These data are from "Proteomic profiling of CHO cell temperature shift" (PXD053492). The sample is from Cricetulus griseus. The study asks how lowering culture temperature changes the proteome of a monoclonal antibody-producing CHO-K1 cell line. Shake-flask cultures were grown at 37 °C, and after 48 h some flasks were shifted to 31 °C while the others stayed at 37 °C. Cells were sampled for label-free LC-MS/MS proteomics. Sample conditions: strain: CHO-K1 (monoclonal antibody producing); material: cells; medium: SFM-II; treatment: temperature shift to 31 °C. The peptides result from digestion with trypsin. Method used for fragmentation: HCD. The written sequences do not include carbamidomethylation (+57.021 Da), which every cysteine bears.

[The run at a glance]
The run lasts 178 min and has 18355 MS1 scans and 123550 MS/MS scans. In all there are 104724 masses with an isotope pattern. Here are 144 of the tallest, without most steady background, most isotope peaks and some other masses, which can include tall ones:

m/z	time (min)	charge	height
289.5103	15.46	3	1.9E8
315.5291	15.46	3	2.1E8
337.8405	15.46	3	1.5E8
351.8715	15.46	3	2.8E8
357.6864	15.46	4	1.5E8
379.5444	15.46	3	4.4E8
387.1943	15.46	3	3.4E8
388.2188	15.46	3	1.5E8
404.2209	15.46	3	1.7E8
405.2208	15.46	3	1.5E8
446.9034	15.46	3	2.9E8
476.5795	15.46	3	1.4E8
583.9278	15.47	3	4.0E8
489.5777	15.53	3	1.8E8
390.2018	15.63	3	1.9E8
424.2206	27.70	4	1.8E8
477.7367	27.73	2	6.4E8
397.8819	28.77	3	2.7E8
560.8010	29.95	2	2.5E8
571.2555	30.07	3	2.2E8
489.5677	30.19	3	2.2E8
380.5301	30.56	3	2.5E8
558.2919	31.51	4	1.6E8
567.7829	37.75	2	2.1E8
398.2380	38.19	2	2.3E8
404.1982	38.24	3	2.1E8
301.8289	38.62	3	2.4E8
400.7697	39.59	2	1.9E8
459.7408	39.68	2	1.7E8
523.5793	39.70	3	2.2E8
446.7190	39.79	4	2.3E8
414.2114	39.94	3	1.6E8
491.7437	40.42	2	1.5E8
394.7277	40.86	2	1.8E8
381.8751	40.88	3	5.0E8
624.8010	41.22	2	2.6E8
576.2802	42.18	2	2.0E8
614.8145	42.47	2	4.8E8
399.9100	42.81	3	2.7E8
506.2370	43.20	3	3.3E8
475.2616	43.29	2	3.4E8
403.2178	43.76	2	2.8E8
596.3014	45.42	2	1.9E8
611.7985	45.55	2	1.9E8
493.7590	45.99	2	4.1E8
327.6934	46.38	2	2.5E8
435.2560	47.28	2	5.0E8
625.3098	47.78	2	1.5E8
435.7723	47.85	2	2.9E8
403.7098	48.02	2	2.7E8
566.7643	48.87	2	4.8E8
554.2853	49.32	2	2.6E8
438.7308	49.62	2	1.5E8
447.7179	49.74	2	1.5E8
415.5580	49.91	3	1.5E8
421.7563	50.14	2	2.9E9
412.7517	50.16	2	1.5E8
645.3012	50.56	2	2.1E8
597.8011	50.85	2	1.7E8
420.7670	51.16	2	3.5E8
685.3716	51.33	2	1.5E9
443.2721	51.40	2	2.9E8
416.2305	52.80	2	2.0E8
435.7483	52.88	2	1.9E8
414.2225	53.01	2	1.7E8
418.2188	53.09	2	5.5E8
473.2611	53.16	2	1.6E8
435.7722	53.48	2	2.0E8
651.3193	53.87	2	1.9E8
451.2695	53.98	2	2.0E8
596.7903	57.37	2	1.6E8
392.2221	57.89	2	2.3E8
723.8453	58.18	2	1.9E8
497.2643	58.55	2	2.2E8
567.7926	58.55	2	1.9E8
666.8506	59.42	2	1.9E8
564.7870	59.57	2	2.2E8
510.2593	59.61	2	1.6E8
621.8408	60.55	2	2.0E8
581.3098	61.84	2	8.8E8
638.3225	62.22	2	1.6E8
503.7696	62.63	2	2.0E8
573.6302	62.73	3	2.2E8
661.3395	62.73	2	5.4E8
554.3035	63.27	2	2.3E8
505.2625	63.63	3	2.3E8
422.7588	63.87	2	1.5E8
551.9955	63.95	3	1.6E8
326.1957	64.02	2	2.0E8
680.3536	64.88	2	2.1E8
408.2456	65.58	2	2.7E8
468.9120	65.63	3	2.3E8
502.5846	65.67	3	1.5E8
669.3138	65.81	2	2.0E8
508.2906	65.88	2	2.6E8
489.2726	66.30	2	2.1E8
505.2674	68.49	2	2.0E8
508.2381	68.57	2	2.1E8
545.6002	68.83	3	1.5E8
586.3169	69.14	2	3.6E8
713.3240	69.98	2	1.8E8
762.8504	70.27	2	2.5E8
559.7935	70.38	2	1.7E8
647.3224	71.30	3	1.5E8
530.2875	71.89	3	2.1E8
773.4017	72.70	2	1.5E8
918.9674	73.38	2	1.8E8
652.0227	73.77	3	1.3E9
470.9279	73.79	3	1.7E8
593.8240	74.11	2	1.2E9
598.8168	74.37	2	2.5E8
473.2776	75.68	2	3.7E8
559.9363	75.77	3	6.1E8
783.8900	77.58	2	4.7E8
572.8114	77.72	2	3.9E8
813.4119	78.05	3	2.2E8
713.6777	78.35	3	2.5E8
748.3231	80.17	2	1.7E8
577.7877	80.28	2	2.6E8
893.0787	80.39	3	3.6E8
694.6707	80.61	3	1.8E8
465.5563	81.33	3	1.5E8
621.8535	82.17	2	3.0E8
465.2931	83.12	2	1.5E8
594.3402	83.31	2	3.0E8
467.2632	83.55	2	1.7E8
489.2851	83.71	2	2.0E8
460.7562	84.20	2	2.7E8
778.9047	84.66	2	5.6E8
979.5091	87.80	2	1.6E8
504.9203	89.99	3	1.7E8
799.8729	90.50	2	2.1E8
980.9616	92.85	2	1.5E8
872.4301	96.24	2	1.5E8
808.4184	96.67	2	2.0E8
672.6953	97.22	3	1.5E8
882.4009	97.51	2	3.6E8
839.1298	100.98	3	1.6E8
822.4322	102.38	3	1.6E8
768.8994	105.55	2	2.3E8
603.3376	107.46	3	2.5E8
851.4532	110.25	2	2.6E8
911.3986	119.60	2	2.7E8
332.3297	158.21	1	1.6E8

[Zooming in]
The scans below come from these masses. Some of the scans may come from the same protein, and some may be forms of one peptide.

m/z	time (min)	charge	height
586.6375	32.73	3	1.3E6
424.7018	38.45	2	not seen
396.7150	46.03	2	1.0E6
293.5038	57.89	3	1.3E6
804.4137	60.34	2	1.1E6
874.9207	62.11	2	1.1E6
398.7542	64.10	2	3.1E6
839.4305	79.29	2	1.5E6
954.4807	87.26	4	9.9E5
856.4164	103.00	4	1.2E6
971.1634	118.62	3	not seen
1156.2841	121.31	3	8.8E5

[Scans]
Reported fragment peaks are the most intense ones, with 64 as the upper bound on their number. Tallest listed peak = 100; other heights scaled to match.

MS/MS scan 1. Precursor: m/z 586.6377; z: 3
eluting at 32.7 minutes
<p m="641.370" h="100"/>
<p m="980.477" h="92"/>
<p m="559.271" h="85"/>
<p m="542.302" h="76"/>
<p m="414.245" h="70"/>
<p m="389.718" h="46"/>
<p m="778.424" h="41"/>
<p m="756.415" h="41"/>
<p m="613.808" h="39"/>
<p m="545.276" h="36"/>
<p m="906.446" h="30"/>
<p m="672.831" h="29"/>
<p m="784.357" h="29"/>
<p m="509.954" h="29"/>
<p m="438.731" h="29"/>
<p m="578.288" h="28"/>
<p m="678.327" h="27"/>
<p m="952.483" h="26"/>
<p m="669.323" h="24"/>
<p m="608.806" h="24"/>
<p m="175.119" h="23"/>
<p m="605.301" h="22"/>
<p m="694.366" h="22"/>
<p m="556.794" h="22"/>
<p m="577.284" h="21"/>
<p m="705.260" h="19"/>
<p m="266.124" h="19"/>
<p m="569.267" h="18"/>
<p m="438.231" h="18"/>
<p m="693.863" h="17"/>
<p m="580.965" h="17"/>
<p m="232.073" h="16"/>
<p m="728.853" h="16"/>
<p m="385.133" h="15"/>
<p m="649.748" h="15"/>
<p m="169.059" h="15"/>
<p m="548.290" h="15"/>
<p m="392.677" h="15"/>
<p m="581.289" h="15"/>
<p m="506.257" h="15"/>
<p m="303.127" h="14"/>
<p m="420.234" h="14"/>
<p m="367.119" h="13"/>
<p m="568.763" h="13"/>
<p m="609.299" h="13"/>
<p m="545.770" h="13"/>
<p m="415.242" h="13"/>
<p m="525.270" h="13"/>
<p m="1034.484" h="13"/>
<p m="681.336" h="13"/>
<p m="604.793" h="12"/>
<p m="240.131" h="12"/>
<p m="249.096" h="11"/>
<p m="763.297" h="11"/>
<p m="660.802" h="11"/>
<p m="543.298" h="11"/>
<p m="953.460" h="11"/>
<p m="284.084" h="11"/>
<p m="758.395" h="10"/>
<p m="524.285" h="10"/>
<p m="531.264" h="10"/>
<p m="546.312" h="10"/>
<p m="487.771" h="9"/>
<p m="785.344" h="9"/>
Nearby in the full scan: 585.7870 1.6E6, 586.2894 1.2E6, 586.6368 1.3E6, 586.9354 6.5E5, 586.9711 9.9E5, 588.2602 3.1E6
Matched peaks: 175.119 y1; 240.131 internal-PAA; 389.718 y7 2+; 392.677 b7 2+; 414.245 y4; 487.771 y9 2+; 509.954 y14 3+; 525.270 y5-NH3; 542.302 y5; 559.271 b10 2+; 580.965 prec-NH3 3+; 608.806 b11 2+; 641.370 y6; 672.831 b12 2+; 778.424 y7; 784.357 b7; 952.483 a9; 980.477 b9
First choice: DDTQRPAPVHVQPAAR (confidence 90%)
From: Protein AHNAK2 isoform X2 (Ahnak2, A0A9J7FZR3)

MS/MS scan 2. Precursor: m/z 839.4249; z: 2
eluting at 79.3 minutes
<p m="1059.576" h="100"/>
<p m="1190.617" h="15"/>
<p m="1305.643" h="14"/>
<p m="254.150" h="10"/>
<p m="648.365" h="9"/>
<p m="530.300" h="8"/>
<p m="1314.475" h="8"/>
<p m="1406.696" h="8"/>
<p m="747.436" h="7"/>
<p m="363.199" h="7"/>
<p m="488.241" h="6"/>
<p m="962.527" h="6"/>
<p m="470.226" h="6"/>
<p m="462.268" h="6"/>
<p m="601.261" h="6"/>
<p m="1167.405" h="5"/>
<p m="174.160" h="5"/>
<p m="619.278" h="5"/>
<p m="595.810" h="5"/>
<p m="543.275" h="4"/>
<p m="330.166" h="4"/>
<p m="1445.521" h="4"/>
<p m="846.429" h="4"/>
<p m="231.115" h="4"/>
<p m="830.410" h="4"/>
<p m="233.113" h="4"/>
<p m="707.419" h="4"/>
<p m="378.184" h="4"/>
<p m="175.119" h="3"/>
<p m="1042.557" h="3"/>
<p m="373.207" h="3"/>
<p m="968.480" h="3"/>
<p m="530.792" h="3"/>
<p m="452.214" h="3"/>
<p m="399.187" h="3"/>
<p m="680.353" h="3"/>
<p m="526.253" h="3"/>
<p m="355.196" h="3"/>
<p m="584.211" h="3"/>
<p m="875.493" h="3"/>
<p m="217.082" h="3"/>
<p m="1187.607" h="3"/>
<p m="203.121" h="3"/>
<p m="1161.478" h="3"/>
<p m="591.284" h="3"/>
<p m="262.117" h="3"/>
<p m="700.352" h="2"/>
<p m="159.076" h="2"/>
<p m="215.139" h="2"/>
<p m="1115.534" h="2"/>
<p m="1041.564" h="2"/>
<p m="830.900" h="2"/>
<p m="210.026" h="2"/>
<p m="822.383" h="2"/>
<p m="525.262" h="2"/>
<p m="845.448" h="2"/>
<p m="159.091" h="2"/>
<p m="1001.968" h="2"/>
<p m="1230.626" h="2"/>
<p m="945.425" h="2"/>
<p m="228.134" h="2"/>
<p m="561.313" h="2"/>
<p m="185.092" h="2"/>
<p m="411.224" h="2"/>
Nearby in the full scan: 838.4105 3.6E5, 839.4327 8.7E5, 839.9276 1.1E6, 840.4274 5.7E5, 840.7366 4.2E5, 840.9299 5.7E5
Matched peaks: 159.076 b2; 175.119 y1; 185.092 internal-PS; 215.139 internal-LT; 217.082 internal-TD; 228.134 internal-QV; 254.150 b3-H2O; 330.166 internal-LTD; 355.196 b4-H2O; 363.199 y3; 373.207 b4; 462.268 y4; 470.226 b5-H2O; 488.241 b5; 530.300 y10 2+; 591.284 a6; 595.810 y11 2+; 601.261 b6-H2O; 619.278 b6; 648.365 y6; 747.436 y7; 830.410 prec-H2O 2+; 830.900 prec-NH3 2+; 875.493 y8; 962.527 y9; 1041.564 y10-H2O; 1042.557 y10-NH3; 1059.576 y10; 1190.617 y11; 1305.643 y12; 1406.696 y13
First choice: ASLTDMPSQVSVVSTR (confidence 99%)
From: Protein AHNAK2 isoform X2 (Ahnak2, A0A9J7FZR3)

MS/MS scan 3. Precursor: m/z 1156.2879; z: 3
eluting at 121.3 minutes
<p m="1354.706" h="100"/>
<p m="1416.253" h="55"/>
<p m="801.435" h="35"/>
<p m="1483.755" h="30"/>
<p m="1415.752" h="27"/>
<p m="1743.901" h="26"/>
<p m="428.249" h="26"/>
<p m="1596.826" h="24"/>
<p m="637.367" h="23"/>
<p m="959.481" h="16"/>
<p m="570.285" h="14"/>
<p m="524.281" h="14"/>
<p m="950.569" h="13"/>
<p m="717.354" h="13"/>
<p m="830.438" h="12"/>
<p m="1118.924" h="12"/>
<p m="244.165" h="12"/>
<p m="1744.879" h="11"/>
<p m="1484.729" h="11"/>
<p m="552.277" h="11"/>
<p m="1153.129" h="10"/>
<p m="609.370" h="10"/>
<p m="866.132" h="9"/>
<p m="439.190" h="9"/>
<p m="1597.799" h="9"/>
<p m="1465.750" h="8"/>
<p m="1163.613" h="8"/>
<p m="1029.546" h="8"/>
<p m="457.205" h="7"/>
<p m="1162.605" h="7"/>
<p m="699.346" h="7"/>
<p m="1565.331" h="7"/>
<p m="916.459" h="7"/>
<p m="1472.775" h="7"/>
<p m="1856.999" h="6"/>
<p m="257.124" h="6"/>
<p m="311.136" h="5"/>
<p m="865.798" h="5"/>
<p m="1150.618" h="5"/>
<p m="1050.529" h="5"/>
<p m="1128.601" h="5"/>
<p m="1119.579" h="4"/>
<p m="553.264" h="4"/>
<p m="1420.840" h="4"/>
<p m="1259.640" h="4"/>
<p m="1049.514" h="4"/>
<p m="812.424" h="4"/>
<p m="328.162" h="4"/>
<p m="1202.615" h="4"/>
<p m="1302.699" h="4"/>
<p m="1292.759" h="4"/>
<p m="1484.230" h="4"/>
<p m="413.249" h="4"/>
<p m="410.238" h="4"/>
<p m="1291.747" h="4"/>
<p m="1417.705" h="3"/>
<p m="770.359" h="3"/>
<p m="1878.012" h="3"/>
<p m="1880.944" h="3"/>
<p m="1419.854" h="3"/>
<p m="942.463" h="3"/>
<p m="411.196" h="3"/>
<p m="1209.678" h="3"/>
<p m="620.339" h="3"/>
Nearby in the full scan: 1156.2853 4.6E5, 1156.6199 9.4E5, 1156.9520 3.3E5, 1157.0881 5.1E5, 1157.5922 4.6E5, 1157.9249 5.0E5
Matched peaks: none made
First choice: no peptide assigned

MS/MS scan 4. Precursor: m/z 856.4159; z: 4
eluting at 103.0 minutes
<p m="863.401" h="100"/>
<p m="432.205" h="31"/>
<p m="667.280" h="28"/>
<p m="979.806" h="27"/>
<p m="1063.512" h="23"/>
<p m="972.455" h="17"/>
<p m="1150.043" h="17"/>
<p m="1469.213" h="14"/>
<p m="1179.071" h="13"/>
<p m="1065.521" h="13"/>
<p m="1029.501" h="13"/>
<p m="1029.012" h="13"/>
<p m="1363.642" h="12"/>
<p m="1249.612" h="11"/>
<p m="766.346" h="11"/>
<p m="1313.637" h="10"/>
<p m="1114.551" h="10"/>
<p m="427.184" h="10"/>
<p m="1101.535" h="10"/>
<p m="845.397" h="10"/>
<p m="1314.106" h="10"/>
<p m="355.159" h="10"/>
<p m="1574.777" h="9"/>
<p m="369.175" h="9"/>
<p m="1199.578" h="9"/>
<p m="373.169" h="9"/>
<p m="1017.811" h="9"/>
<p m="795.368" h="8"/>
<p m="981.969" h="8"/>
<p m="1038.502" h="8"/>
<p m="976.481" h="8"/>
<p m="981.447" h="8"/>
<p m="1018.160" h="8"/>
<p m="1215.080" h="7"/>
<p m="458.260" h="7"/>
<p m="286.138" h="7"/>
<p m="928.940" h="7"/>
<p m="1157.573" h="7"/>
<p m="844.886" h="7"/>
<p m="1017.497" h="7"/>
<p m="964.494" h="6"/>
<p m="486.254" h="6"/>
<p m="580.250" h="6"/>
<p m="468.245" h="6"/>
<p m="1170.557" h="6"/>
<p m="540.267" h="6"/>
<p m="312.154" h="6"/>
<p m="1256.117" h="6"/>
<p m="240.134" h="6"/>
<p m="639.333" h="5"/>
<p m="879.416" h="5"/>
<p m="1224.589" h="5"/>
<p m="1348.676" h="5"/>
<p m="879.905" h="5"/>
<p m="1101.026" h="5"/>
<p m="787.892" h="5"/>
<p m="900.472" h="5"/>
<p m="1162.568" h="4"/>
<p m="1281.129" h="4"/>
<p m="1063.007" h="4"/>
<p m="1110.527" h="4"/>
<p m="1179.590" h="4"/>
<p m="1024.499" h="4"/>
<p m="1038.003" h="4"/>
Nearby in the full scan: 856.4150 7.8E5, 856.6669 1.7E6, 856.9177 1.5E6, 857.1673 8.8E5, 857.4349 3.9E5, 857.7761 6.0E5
Matched peaks: 286.138 b3; 312.154 internal-PDV; 355.159 b4-H2O; 373.169 b4; 427.184 internal-PDVD; 432.205 y8 2+; 458.260 a5; 468.245 b5-H2O; 486.254 b5; 540.267 internal-PDVDL; 580.250 y5; 639.333 internal-PDVDLV; 667.280 y6; 766.346 y7; 787.892 y15 2+; 845.397 y8-H2O; 863.401 y8; 976.481 y9; 979.806 y27 3+; 1017.497 y28 3+; 1038.003 b19 2+; 1038.502 b19 2+ isotope; 1063.007 y19 2+; 1063.512 y10; 1065.521 y30 3+; 1150.043 y21 2+; 1162.568 y11; 1199.578 y22 2+; 1215.080 b23-H2O 2+; 1249.612 y12; 1256.117 y23 2+; 1313.637 y24 2+; 1348.676 y13; 1469.213 y27 2+; 1574.777 y15
First choice: VEGSLPDVDLVSSHFEHPEVSVSLPVSSCSAR (confidence 99%)
From: Protein AHNAK2 isoform X2 (Ahnak2, A0A9J7FZR3)

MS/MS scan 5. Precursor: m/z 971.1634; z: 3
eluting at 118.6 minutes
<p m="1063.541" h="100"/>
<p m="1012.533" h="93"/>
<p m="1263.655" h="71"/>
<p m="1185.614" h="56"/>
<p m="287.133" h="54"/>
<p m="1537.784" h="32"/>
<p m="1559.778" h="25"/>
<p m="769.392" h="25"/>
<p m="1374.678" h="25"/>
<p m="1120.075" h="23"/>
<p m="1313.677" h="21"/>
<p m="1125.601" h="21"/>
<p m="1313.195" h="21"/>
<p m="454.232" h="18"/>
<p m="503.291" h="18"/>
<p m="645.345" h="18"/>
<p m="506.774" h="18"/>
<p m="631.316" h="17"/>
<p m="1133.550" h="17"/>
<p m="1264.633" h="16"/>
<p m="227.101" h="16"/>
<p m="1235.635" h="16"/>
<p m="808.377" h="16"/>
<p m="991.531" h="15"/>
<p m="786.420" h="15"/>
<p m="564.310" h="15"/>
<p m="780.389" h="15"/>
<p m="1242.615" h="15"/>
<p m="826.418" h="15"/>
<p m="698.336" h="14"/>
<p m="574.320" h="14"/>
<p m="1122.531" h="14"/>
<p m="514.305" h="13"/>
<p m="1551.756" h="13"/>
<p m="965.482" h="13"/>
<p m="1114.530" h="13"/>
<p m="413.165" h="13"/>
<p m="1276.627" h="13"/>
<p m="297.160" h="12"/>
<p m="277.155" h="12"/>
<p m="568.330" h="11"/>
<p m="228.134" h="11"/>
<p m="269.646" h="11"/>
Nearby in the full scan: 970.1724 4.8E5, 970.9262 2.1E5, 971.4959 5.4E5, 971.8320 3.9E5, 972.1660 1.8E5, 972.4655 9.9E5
Matched peaks: 227.101 internal-PE; 228.134 internal-QV; 287.133 b3; 454.232 internal-PEVQ; 503.291 y5; 506.774 y11 2+; 574.320 y6; 645.345 y7; 769.392 b8-NH3; 780.389 y16 2+; 786.420 b8; 965.482 prec-NH3 3+; 1012.533 b10; 1063.541 y21 2+; 1120.075 y22 2+; 1185.614 y23 2+; 1263.655 y25 2+; 1276.627 y13; 1313.195 y26 2+; 1559.778 y16
First choice: TGQVGVMLPEVQLPEGELPAQAAAGADLK with a sodium ion in place of a proton (+21.982 Da) (unlocalised) (confidence 40%); or another sequence or form (confidence 60%)
From: Protein AHNAK2 isoform X2 (Ahnak2, A0A9J7FZR3), if the peptide is right

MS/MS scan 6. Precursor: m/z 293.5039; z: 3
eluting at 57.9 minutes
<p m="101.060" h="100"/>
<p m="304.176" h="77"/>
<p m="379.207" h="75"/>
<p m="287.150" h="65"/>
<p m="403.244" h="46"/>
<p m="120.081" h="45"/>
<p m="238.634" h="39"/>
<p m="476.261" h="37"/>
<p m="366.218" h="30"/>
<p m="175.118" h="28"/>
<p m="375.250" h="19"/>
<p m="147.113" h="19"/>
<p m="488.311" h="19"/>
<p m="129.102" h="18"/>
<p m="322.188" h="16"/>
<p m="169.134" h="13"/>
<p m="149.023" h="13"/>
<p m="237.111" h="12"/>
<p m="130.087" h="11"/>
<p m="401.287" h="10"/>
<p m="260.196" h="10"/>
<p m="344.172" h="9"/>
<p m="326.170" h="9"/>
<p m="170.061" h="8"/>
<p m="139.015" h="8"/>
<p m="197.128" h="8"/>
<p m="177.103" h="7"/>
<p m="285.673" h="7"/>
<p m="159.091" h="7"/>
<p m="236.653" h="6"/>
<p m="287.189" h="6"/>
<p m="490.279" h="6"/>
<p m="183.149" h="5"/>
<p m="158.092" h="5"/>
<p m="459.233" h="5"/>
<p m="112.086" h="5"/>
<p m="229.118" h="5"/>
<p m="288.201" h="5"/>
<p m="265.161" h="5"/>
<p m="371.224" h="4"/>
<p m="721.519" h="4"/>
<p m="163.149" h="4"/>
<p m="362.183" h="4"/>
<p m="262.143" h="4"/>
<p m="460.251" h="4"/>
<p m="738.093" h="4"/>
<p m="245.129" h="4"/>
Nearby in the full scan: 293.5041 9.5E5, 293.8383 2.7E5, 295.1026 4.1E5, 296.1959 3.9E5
Matched peaks: 112.086 R-NH3 immonium; 120.081 F immonium; 158.092 y1-NH3; 169.134 internal-VP-CO; 175.118 y1; 197.128 internal-VP; 238.634 y4 2+; 287.150 b2-NH3; 304.176 b2; 322.188 y2; 362.183 y3-NH3; 366.218 y6 2+; 375.250 a3; 379.207 y3; 403.244 b3; 459.233 y4-NH3; 476.261 y4
First choice: FRVPGFR (confidence 99%)
From: Protein AHNAK2 isoform X2 (Ahnak2, A0A9J7FZR3)

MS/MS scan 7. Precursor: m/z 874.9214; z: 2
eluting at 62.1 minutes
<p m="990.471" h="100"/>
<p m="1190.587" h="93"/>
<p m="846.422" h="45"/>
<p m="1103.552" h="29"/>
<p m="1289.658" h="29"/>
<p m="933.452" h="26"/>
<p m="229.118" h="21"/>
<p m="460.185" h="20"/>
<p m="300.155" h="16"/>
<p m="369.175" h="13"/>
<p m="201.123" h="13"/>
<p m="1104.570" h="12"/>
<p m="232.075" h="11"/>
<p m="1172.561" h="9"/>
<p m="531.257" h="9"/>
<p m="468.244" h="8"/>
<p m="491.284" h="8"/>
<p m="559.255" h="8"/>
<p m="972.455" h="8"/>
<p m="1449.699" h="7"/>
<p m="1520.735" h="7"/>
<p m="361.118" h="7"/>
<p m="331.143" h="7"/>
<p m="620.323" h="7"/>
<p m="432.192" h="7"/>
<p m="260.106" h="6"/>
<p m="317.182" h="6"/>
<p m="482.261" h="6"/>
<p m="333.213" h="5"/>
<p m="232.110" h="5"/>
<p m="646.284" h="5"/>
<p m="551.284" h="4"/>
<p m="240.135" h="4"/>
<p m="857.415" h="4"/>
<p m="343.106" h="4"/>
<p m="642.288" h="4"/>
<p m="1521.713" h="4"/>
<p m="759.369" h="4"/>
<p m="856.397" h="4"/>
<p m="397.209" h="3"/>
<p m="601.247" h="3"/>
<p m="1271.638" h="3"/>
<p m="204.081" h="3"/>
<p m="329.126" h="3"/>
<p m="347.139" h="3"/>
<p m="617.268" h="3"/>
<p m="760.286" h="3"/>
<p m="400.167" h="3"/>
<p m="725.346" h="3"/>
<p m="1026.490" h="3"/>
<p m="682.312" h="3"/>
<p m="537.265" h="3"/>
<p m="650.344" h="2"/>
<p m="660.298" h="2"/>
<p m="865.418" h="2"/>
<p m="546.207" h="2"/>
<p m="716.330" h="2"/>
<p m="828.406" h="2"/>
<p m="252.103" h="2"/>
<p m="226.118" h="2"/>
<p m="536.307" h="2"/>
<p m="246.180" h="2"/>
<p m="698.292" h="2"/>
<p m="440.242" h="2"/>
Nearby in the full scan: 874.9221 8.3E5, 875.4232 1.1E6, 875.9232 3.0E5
Matched peaks: 201.123 a2; 204.081 internal-AC-CO; 229.118 b2; 232.075 internal-AC; 232.110 internal-CV-CO; 246.180 y2; 260.106 internal-CV; 300.155 b3; 329.126 internal-CVS-H2O; 331.143 internal-ACV; 333.213 y3; 343.106 internal-EAC-H2O; 347.139 internal-CVS; 361.118 internal-EAC; 432.192 a4; 460.185 b4; 491.284 y5; 531.257 a5; 559.255 b5; 601.247 internal-PEEGTS; 620.323 y6; 646.284 b6; 725.346 y14 2+; 759.369 b7; 828.406 y8-H2O; 846.422 y8; 933.452 y9; 972.455 y10-H2O; 990.471 y10; 1103.552 y11; 1190.587 y12; 1271.638 y13-H2O; 1289.658 y13; 1449.699 y14; 1520.735 y15
First choice: VEACVSLGSPEEGTSVK (confidence 99%)
From: Protein AHNAK2 isoform X2 (Ahnak2, A0A9J7FZR3)

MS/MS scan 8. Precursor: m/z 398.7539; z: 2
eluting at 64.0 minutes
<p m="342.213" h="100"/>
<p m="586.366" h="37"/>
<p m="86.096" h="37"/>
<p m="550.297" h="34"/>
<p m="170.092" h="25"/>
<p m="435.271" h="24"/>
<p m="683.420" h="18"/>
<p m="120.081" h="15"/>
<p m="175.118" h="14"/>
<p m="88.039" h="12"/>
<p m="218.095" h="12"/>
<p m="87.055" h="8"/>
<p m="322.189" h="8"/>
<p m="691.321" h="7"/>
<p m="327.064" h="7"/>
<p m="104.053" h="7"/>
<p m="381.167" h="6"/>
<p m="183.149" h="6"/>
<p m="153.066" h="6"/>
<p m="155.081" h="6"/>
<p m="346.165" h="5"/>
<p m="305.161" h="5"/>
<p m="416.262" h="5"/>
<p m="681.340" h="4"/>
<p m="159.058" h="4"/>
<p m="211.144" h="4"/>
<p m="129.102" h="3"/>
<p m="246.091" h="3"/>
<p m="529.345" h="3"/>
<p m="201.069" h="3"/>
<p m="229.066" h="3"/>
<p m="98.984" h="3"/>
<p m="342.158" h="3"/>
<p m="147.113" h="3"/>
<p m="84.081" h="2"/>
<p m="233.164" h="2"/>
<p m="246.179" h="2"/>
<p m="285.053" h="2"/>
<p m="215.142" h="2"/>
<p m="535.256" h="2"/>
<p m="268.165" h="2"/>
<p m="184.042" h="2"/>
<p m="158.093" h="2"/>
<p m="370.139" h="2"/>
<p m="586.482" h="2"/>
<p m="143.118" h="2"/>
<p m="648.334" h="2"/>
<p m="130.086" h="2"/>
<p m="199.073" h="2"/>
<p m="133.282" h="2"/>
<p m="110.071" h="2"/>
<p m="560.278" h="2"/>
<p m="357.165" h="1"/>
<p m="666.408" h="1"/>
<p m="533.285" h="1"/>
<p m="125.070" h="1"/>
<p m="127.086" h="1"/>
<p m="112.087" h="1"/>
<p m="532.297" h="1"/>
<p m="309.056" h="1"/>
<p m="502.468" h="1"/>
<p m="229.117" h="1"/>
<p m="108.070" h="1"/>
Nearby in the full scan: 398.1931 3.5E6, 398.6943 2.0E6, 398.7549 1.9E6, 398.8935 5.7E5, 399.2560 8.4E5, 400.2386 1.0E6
Matched peaks: 86.096 L/I immonium; 112.087 R-NH3 immonium; 127.086 internal-PG-CO; 155.081 internal-PG; 158.093 y1-NH3; 175.118 y1; 183.149 a2; 211.144 b2; 268.165 b3; 342.213 y6 2+; 416.262 y3; 529.345 y4; 586.366 y5; 683.420 y6
First choice: LPGIQLR (confidence 98%)
From: Protein AHNAK2 isoform X2 (Ahnak2, A0A9J7FZR3)

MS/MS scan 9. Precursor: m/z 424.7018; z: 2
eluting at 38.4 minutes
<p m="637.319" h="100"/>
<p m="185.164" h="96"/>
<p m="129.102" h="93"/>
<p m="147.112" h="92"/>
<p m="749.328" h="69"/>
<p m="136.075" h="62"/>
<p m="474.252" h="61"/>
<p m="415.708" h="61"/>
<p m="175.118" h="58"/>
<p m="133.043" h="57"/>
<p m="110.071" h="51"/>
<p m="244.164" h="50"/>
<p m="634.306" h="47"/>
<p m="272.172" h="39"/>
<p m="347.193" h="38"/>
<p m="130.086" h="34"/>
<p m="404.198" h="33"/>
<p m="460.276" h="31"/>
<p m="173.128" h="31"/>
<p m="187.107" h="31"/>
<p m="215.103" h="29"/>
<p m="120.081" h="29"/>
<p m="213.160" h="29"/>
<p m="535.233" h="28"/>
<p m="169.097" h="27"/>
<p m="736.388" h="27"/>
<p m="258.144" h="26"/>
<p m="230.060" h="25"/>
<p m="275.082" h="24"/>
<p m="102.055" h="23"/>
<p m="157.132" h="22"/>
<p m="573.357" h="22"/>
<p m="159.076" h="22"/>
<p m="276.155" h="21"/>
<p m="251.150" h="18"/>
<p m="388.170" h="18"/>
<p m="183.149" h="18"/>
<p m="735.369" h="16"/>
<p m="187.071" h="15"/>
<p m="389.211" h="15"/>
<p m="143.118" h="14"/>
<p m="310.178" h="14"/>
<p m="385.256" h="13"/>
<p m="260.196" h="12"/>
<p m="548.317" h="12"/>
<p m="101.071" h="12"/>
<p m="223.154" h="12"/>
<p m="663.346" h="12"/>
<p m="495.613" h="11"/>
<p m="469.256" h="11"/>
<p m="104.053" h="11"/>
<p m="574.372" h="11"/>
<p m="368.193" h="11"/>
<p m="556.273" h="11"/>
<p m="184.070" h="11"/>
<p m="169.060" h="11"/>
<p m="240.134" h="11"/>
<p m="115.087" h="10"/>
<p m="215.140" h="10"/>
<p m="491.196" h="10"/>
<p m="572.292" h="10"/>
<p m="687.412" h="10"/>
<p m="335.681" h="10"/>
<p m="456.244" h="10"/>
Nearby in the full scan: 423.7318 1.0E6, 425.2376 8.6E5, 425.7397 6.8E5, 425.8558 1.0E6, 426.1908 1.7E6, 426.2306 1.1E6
Matched peaks: 104.053 M immonium; 129.102 y1-H2O; 130.086 y1-NH3; 133.043 C(cam) immonium; 147.112 y1; 187.107 a2; 215.103 b2; 244.164 y2; 404.198 y3; 535.233 y4; 634.306 y5; 749.328 y6
First choice: VDVMCPK (confidence 99%)
From: Protein AHNAK2 isoform X2 (Ahnak2, A0A9J7FZR3)

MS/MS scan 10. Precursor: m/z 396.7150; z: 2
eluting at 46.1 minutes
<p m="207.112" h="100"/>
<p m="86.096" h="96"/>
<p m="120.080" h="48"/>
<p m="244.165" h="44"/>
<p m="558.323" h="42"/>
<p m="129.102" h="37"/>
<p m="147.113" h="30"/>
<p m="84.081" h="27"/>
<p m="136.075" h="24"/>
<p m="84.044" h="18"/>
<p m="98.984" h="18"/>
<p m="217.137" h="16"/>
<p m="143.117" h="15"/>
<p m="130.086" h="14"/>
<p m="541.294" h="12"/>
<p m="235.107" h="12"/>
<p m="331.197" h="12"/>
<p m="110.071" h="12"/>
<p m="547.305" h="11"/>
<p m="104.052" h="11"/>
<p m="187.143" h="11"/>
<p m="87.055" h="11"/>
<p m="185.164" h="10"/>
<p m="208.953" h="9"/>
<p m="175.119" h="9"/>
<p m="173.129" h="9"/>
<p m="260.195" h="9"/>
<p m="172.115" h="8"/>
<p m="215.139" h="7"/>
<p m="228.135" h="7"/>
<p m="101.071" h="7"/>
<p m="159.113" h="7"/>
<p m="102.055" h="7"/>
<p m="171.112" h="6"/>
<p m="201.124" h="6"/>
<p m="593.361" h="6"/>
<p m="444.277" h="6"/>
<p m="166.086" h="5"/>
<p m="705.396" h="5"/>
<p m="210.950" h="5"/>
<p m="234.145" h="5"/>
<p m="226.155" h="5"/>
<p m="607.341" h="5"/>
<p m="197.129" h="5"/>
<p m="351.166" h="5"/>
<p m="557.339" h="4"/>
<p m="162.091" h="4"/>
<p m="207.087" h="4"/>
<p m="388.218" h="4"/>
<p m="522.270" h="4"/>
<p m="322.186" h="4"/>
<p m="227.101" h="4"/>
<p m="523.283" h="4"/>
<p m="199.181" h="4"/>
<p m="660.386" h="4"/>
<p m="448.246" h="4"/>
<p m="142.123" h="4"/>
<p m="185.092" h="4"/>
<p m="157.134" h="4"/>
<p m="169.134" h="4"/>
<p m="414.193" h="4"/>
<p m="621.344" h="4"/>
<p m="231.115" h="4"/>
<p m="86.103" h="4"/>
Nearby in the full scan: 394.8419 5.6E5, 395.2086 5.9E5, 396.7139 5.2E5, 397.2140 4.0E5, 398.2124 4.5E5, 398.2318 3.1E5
Matched peaks: 84.081 K-NH3 immonium; 86.096 L/I immonium; 87.055 N immonium; 120.080 F immonium; 129.102 y1-H2O; 130.086 y1-NH3; 147.113 y1; 173.129 internal-LS-CO; 185.092 internal-SP; 201.124 internal-LS; 207.112 a2; 226.155 y2-H2O; 228.135 internal-NL; 235.107 b2; 244.165 y2; 331.197 y3; 444.277 y4; 541.294 y5-NH3; 558.323 y5; 705.396 y6
First choice: SFNLSPK (confidence 99%)
From: Protein AHNAK2 isoform X2 (Ahnak2, A0A9J7FZR3)

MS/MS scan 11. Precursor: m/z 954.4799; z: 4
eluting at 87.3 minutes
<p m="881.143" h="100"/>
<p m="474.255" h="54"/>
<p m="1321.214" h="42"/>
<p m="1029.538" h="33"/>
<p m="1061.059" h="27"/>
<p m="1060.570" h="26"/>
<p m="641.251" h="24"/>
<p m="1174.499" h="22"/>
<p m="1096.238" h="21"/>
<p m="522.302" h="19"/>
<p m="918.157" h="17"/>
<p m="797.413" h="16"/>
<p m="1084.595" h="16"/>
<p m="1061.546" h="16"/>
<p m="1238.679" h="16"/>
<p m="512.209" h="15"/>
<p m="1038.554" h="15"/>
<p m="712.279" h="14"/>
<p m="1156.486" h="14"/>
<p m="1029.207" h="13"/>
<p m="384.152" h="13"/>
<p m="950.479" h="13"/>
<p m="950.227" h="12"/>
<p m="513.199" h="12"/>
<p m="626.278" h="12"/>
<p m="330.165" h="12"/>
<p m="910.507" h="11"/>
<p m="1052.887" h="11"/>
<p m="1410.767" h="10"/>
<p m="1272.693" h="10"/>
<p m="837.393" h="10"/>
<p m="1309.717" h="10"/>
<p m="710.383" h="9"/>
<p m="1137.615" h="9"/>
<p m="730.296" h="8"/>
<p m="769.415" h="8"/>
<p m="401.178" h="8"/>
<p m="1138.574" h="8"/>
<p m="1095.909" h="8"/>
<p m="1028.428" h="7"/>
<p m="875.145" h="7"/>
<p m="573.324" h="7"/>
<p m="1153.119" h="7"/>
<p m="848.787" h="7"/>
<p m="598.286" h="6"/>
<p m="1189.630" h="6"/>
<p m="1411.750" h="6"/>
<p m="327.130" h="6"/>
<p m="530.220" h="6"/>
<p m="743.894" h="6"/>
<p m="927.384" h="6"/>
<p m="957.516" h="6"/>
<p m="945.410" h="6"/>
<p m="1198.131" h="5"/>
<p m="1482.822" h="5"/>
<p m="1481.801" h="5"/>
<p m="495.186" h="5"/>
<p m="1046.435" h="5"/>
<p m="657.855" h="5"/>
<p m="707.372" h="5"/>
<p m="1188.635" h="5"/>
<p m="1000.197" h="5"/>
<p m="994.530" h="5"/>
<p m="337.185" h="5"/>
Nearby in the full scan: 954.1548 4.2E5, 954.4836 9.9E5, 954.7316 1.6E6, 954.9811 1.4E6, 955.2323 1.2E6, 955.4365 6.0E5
Matched peaks: 327.130 b4-H2O; 337.185 internal-PPAA; 384.152 b5-H2O; 474.255 y4; 512.209 b6-H2O; 513.199 b6-NH3; 522.302 internal-PPAAGK; 530.220 b6; 573.324 y5; 641.251 b7-H2O; 707.372 y20 3+; 710.383 y6; 712.279 b8-H2O; 730.296 b8; 797.413 y7; 848.787 y25 3+; 881.143 y26 3+; 910.507 y8; 927.384 b10-H2O; 950.227 prec-NH3 4+; 950.479 prec-NH3 4+ isotope; 957.516 y28 3+; 1000.197 y29 3+; 1028.428 b11-H2O; 1029.207 y30 3+; 1029.538 y30 3+ isotope; 1038.554 y9; 1046.435 b11; 1052.887 y31 3+; 1060.570 y20 2+; 1095.909 y32 3+; 1096.238 y32 3+ isotope; 1137.615 y10; 1138.574 y33 3+; 1153.119 y22 2+; 1156.486 b12-H2O; 1174.499 b12; 1188.635 y23 2+; 1238.679 y11; 1272.693 y25 2+; 1309.717 y12; 1321.214 y26 2+; 1410.767 y13; 1481.801 y14
First choice: EGTGGQEASQTQPPAAGKPLEAEVATATVQLSHVPETK (confidence 99%)
From: Protein AHNAK2 isoform X2 (Ahnak2, A0A9J7FZR3)

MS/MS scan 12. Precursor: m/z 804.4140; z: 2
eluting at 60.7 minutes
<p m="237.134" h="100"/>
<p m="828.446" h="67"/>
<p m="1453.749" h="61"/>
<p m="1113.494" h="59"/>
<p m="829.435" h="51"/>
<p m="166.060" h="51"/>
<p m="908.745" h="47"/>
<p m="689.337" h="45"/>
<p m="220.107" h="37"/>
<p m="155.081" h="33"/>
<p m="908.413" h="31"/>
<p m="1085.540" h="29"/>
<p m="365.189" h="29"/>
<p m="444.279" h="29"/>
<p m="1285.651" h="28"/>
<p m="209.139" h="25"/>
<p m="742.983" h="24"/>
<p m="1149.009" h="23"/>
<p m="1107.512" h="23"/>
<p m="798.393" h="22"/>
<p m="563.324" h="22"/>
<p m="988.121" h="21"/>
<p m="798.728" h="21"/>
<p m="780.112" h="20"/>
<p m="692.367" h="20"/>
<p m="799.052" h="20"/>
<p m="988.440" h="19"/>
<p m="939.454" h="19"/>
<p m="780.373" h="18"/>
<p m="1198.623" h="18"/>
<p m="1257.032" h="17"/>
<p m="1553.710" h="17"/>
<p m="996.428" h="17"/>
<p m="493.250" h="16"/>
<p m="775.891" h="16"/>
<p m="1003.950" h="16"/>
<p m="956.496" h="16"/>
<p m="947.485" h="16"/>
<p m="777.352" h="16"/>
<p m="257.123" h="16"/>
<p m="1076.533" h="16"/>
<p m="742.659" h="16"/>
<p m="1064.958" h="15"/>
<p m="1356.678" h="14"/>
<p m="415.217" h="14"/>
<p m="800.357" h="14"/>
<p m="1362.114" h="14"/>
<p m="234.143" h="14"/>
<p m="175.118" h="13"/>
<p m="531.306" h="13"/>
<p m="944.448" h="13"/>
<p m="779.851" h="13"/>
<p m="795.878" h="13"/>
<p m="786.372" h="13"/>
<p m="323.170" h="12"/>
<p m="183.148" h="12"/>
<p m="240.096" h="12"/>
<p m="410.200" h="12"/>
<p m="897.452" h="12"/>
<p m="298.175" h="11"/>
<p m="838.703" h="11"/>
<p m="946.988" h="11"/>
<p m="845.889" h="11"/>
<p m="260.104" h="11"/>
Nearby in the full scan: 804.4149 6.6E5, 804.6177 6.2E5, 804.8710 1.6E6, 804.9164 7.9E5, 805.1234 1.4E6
Matched peaks: 155.081 b2; 234.143 y2; 298.175 internal-SPI; 323.170 b4; 410.200 b5; 444.279 y4; 531.306 y5; 775.891 y15 2+; 780.373 b8; 828.446 y8; 956.496 y9; 1085.540 y10; 1198.623 y11; 1285.651 y12; 1356.678 y13; 1453.749 y14
First choice: GPPASLEQPEASPISK (confidence 99%)
From: Protein AHNAK2 isoform X2 (Ahnak2, A0A9J7FZR3)
Probable second peptide in the scan: VHQGAPLSEAPHDDAHGNFQYDHEAFLGR, 4+, precursor 804.62. Ions: 175.118 y1; 237.134 b2; 365.189 b3; 493.250 b5; 563.324 y5; 692.367 y6; 944.448 y8; 1107.512 y9; 1553.710 y13

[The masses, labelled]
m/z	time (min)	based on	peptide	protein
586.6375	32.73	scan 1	DDTQRPAPVHVQPAAR	Ahnak2
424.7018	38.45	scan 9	VDVMCPK	Ahnak2
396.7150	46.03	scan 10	SFNLSPK	Ahnak2
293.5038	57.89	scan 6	FRVPGFR	Ahnak2
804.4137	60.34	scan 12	GPPASLEQPEASPISK	Ahnak2
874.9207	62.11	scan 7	VEACVSLGSPEEGTSVK	Ahnak2
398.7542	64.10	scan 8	LPGIQLR	Ahnak2
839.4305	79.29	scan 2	ASLTDMPSQVSVVSTR	Ahnak2
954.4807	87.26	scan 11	EGTGGQEASQTQPPAAGKPLEAEVATATVQLSHVPETK	Ahnak2
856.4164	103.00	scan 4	VEGSLPDVDLVSSHFEHPEVSVSLPVSSCSAR	Ahnak2
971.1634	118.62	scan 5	TGQVGVMLPEVQLPEGELPAQAAAGADLK with a sodium ion in place of a proton (+21.982 Da) (unlocalised) (only a guess)	Ahnak2, if the peptide is right
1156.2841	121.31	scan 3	unknown	-

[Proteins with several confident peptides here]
- Scans 1, 2, 4, 6, 7, 8, 9, 10, 11 and 12: 10 peptides of Protein AHNAK2 isoform X2 (Ahnak2, A0A9J7FZR3). These scans cover residues 5271-5277, 5285-5316, 5402-5415, 5631-5637, 5645-5699, 5800-5815, 5887-5902 and 6099-6114 of its 6223 residues. Scan 5 may belong here too.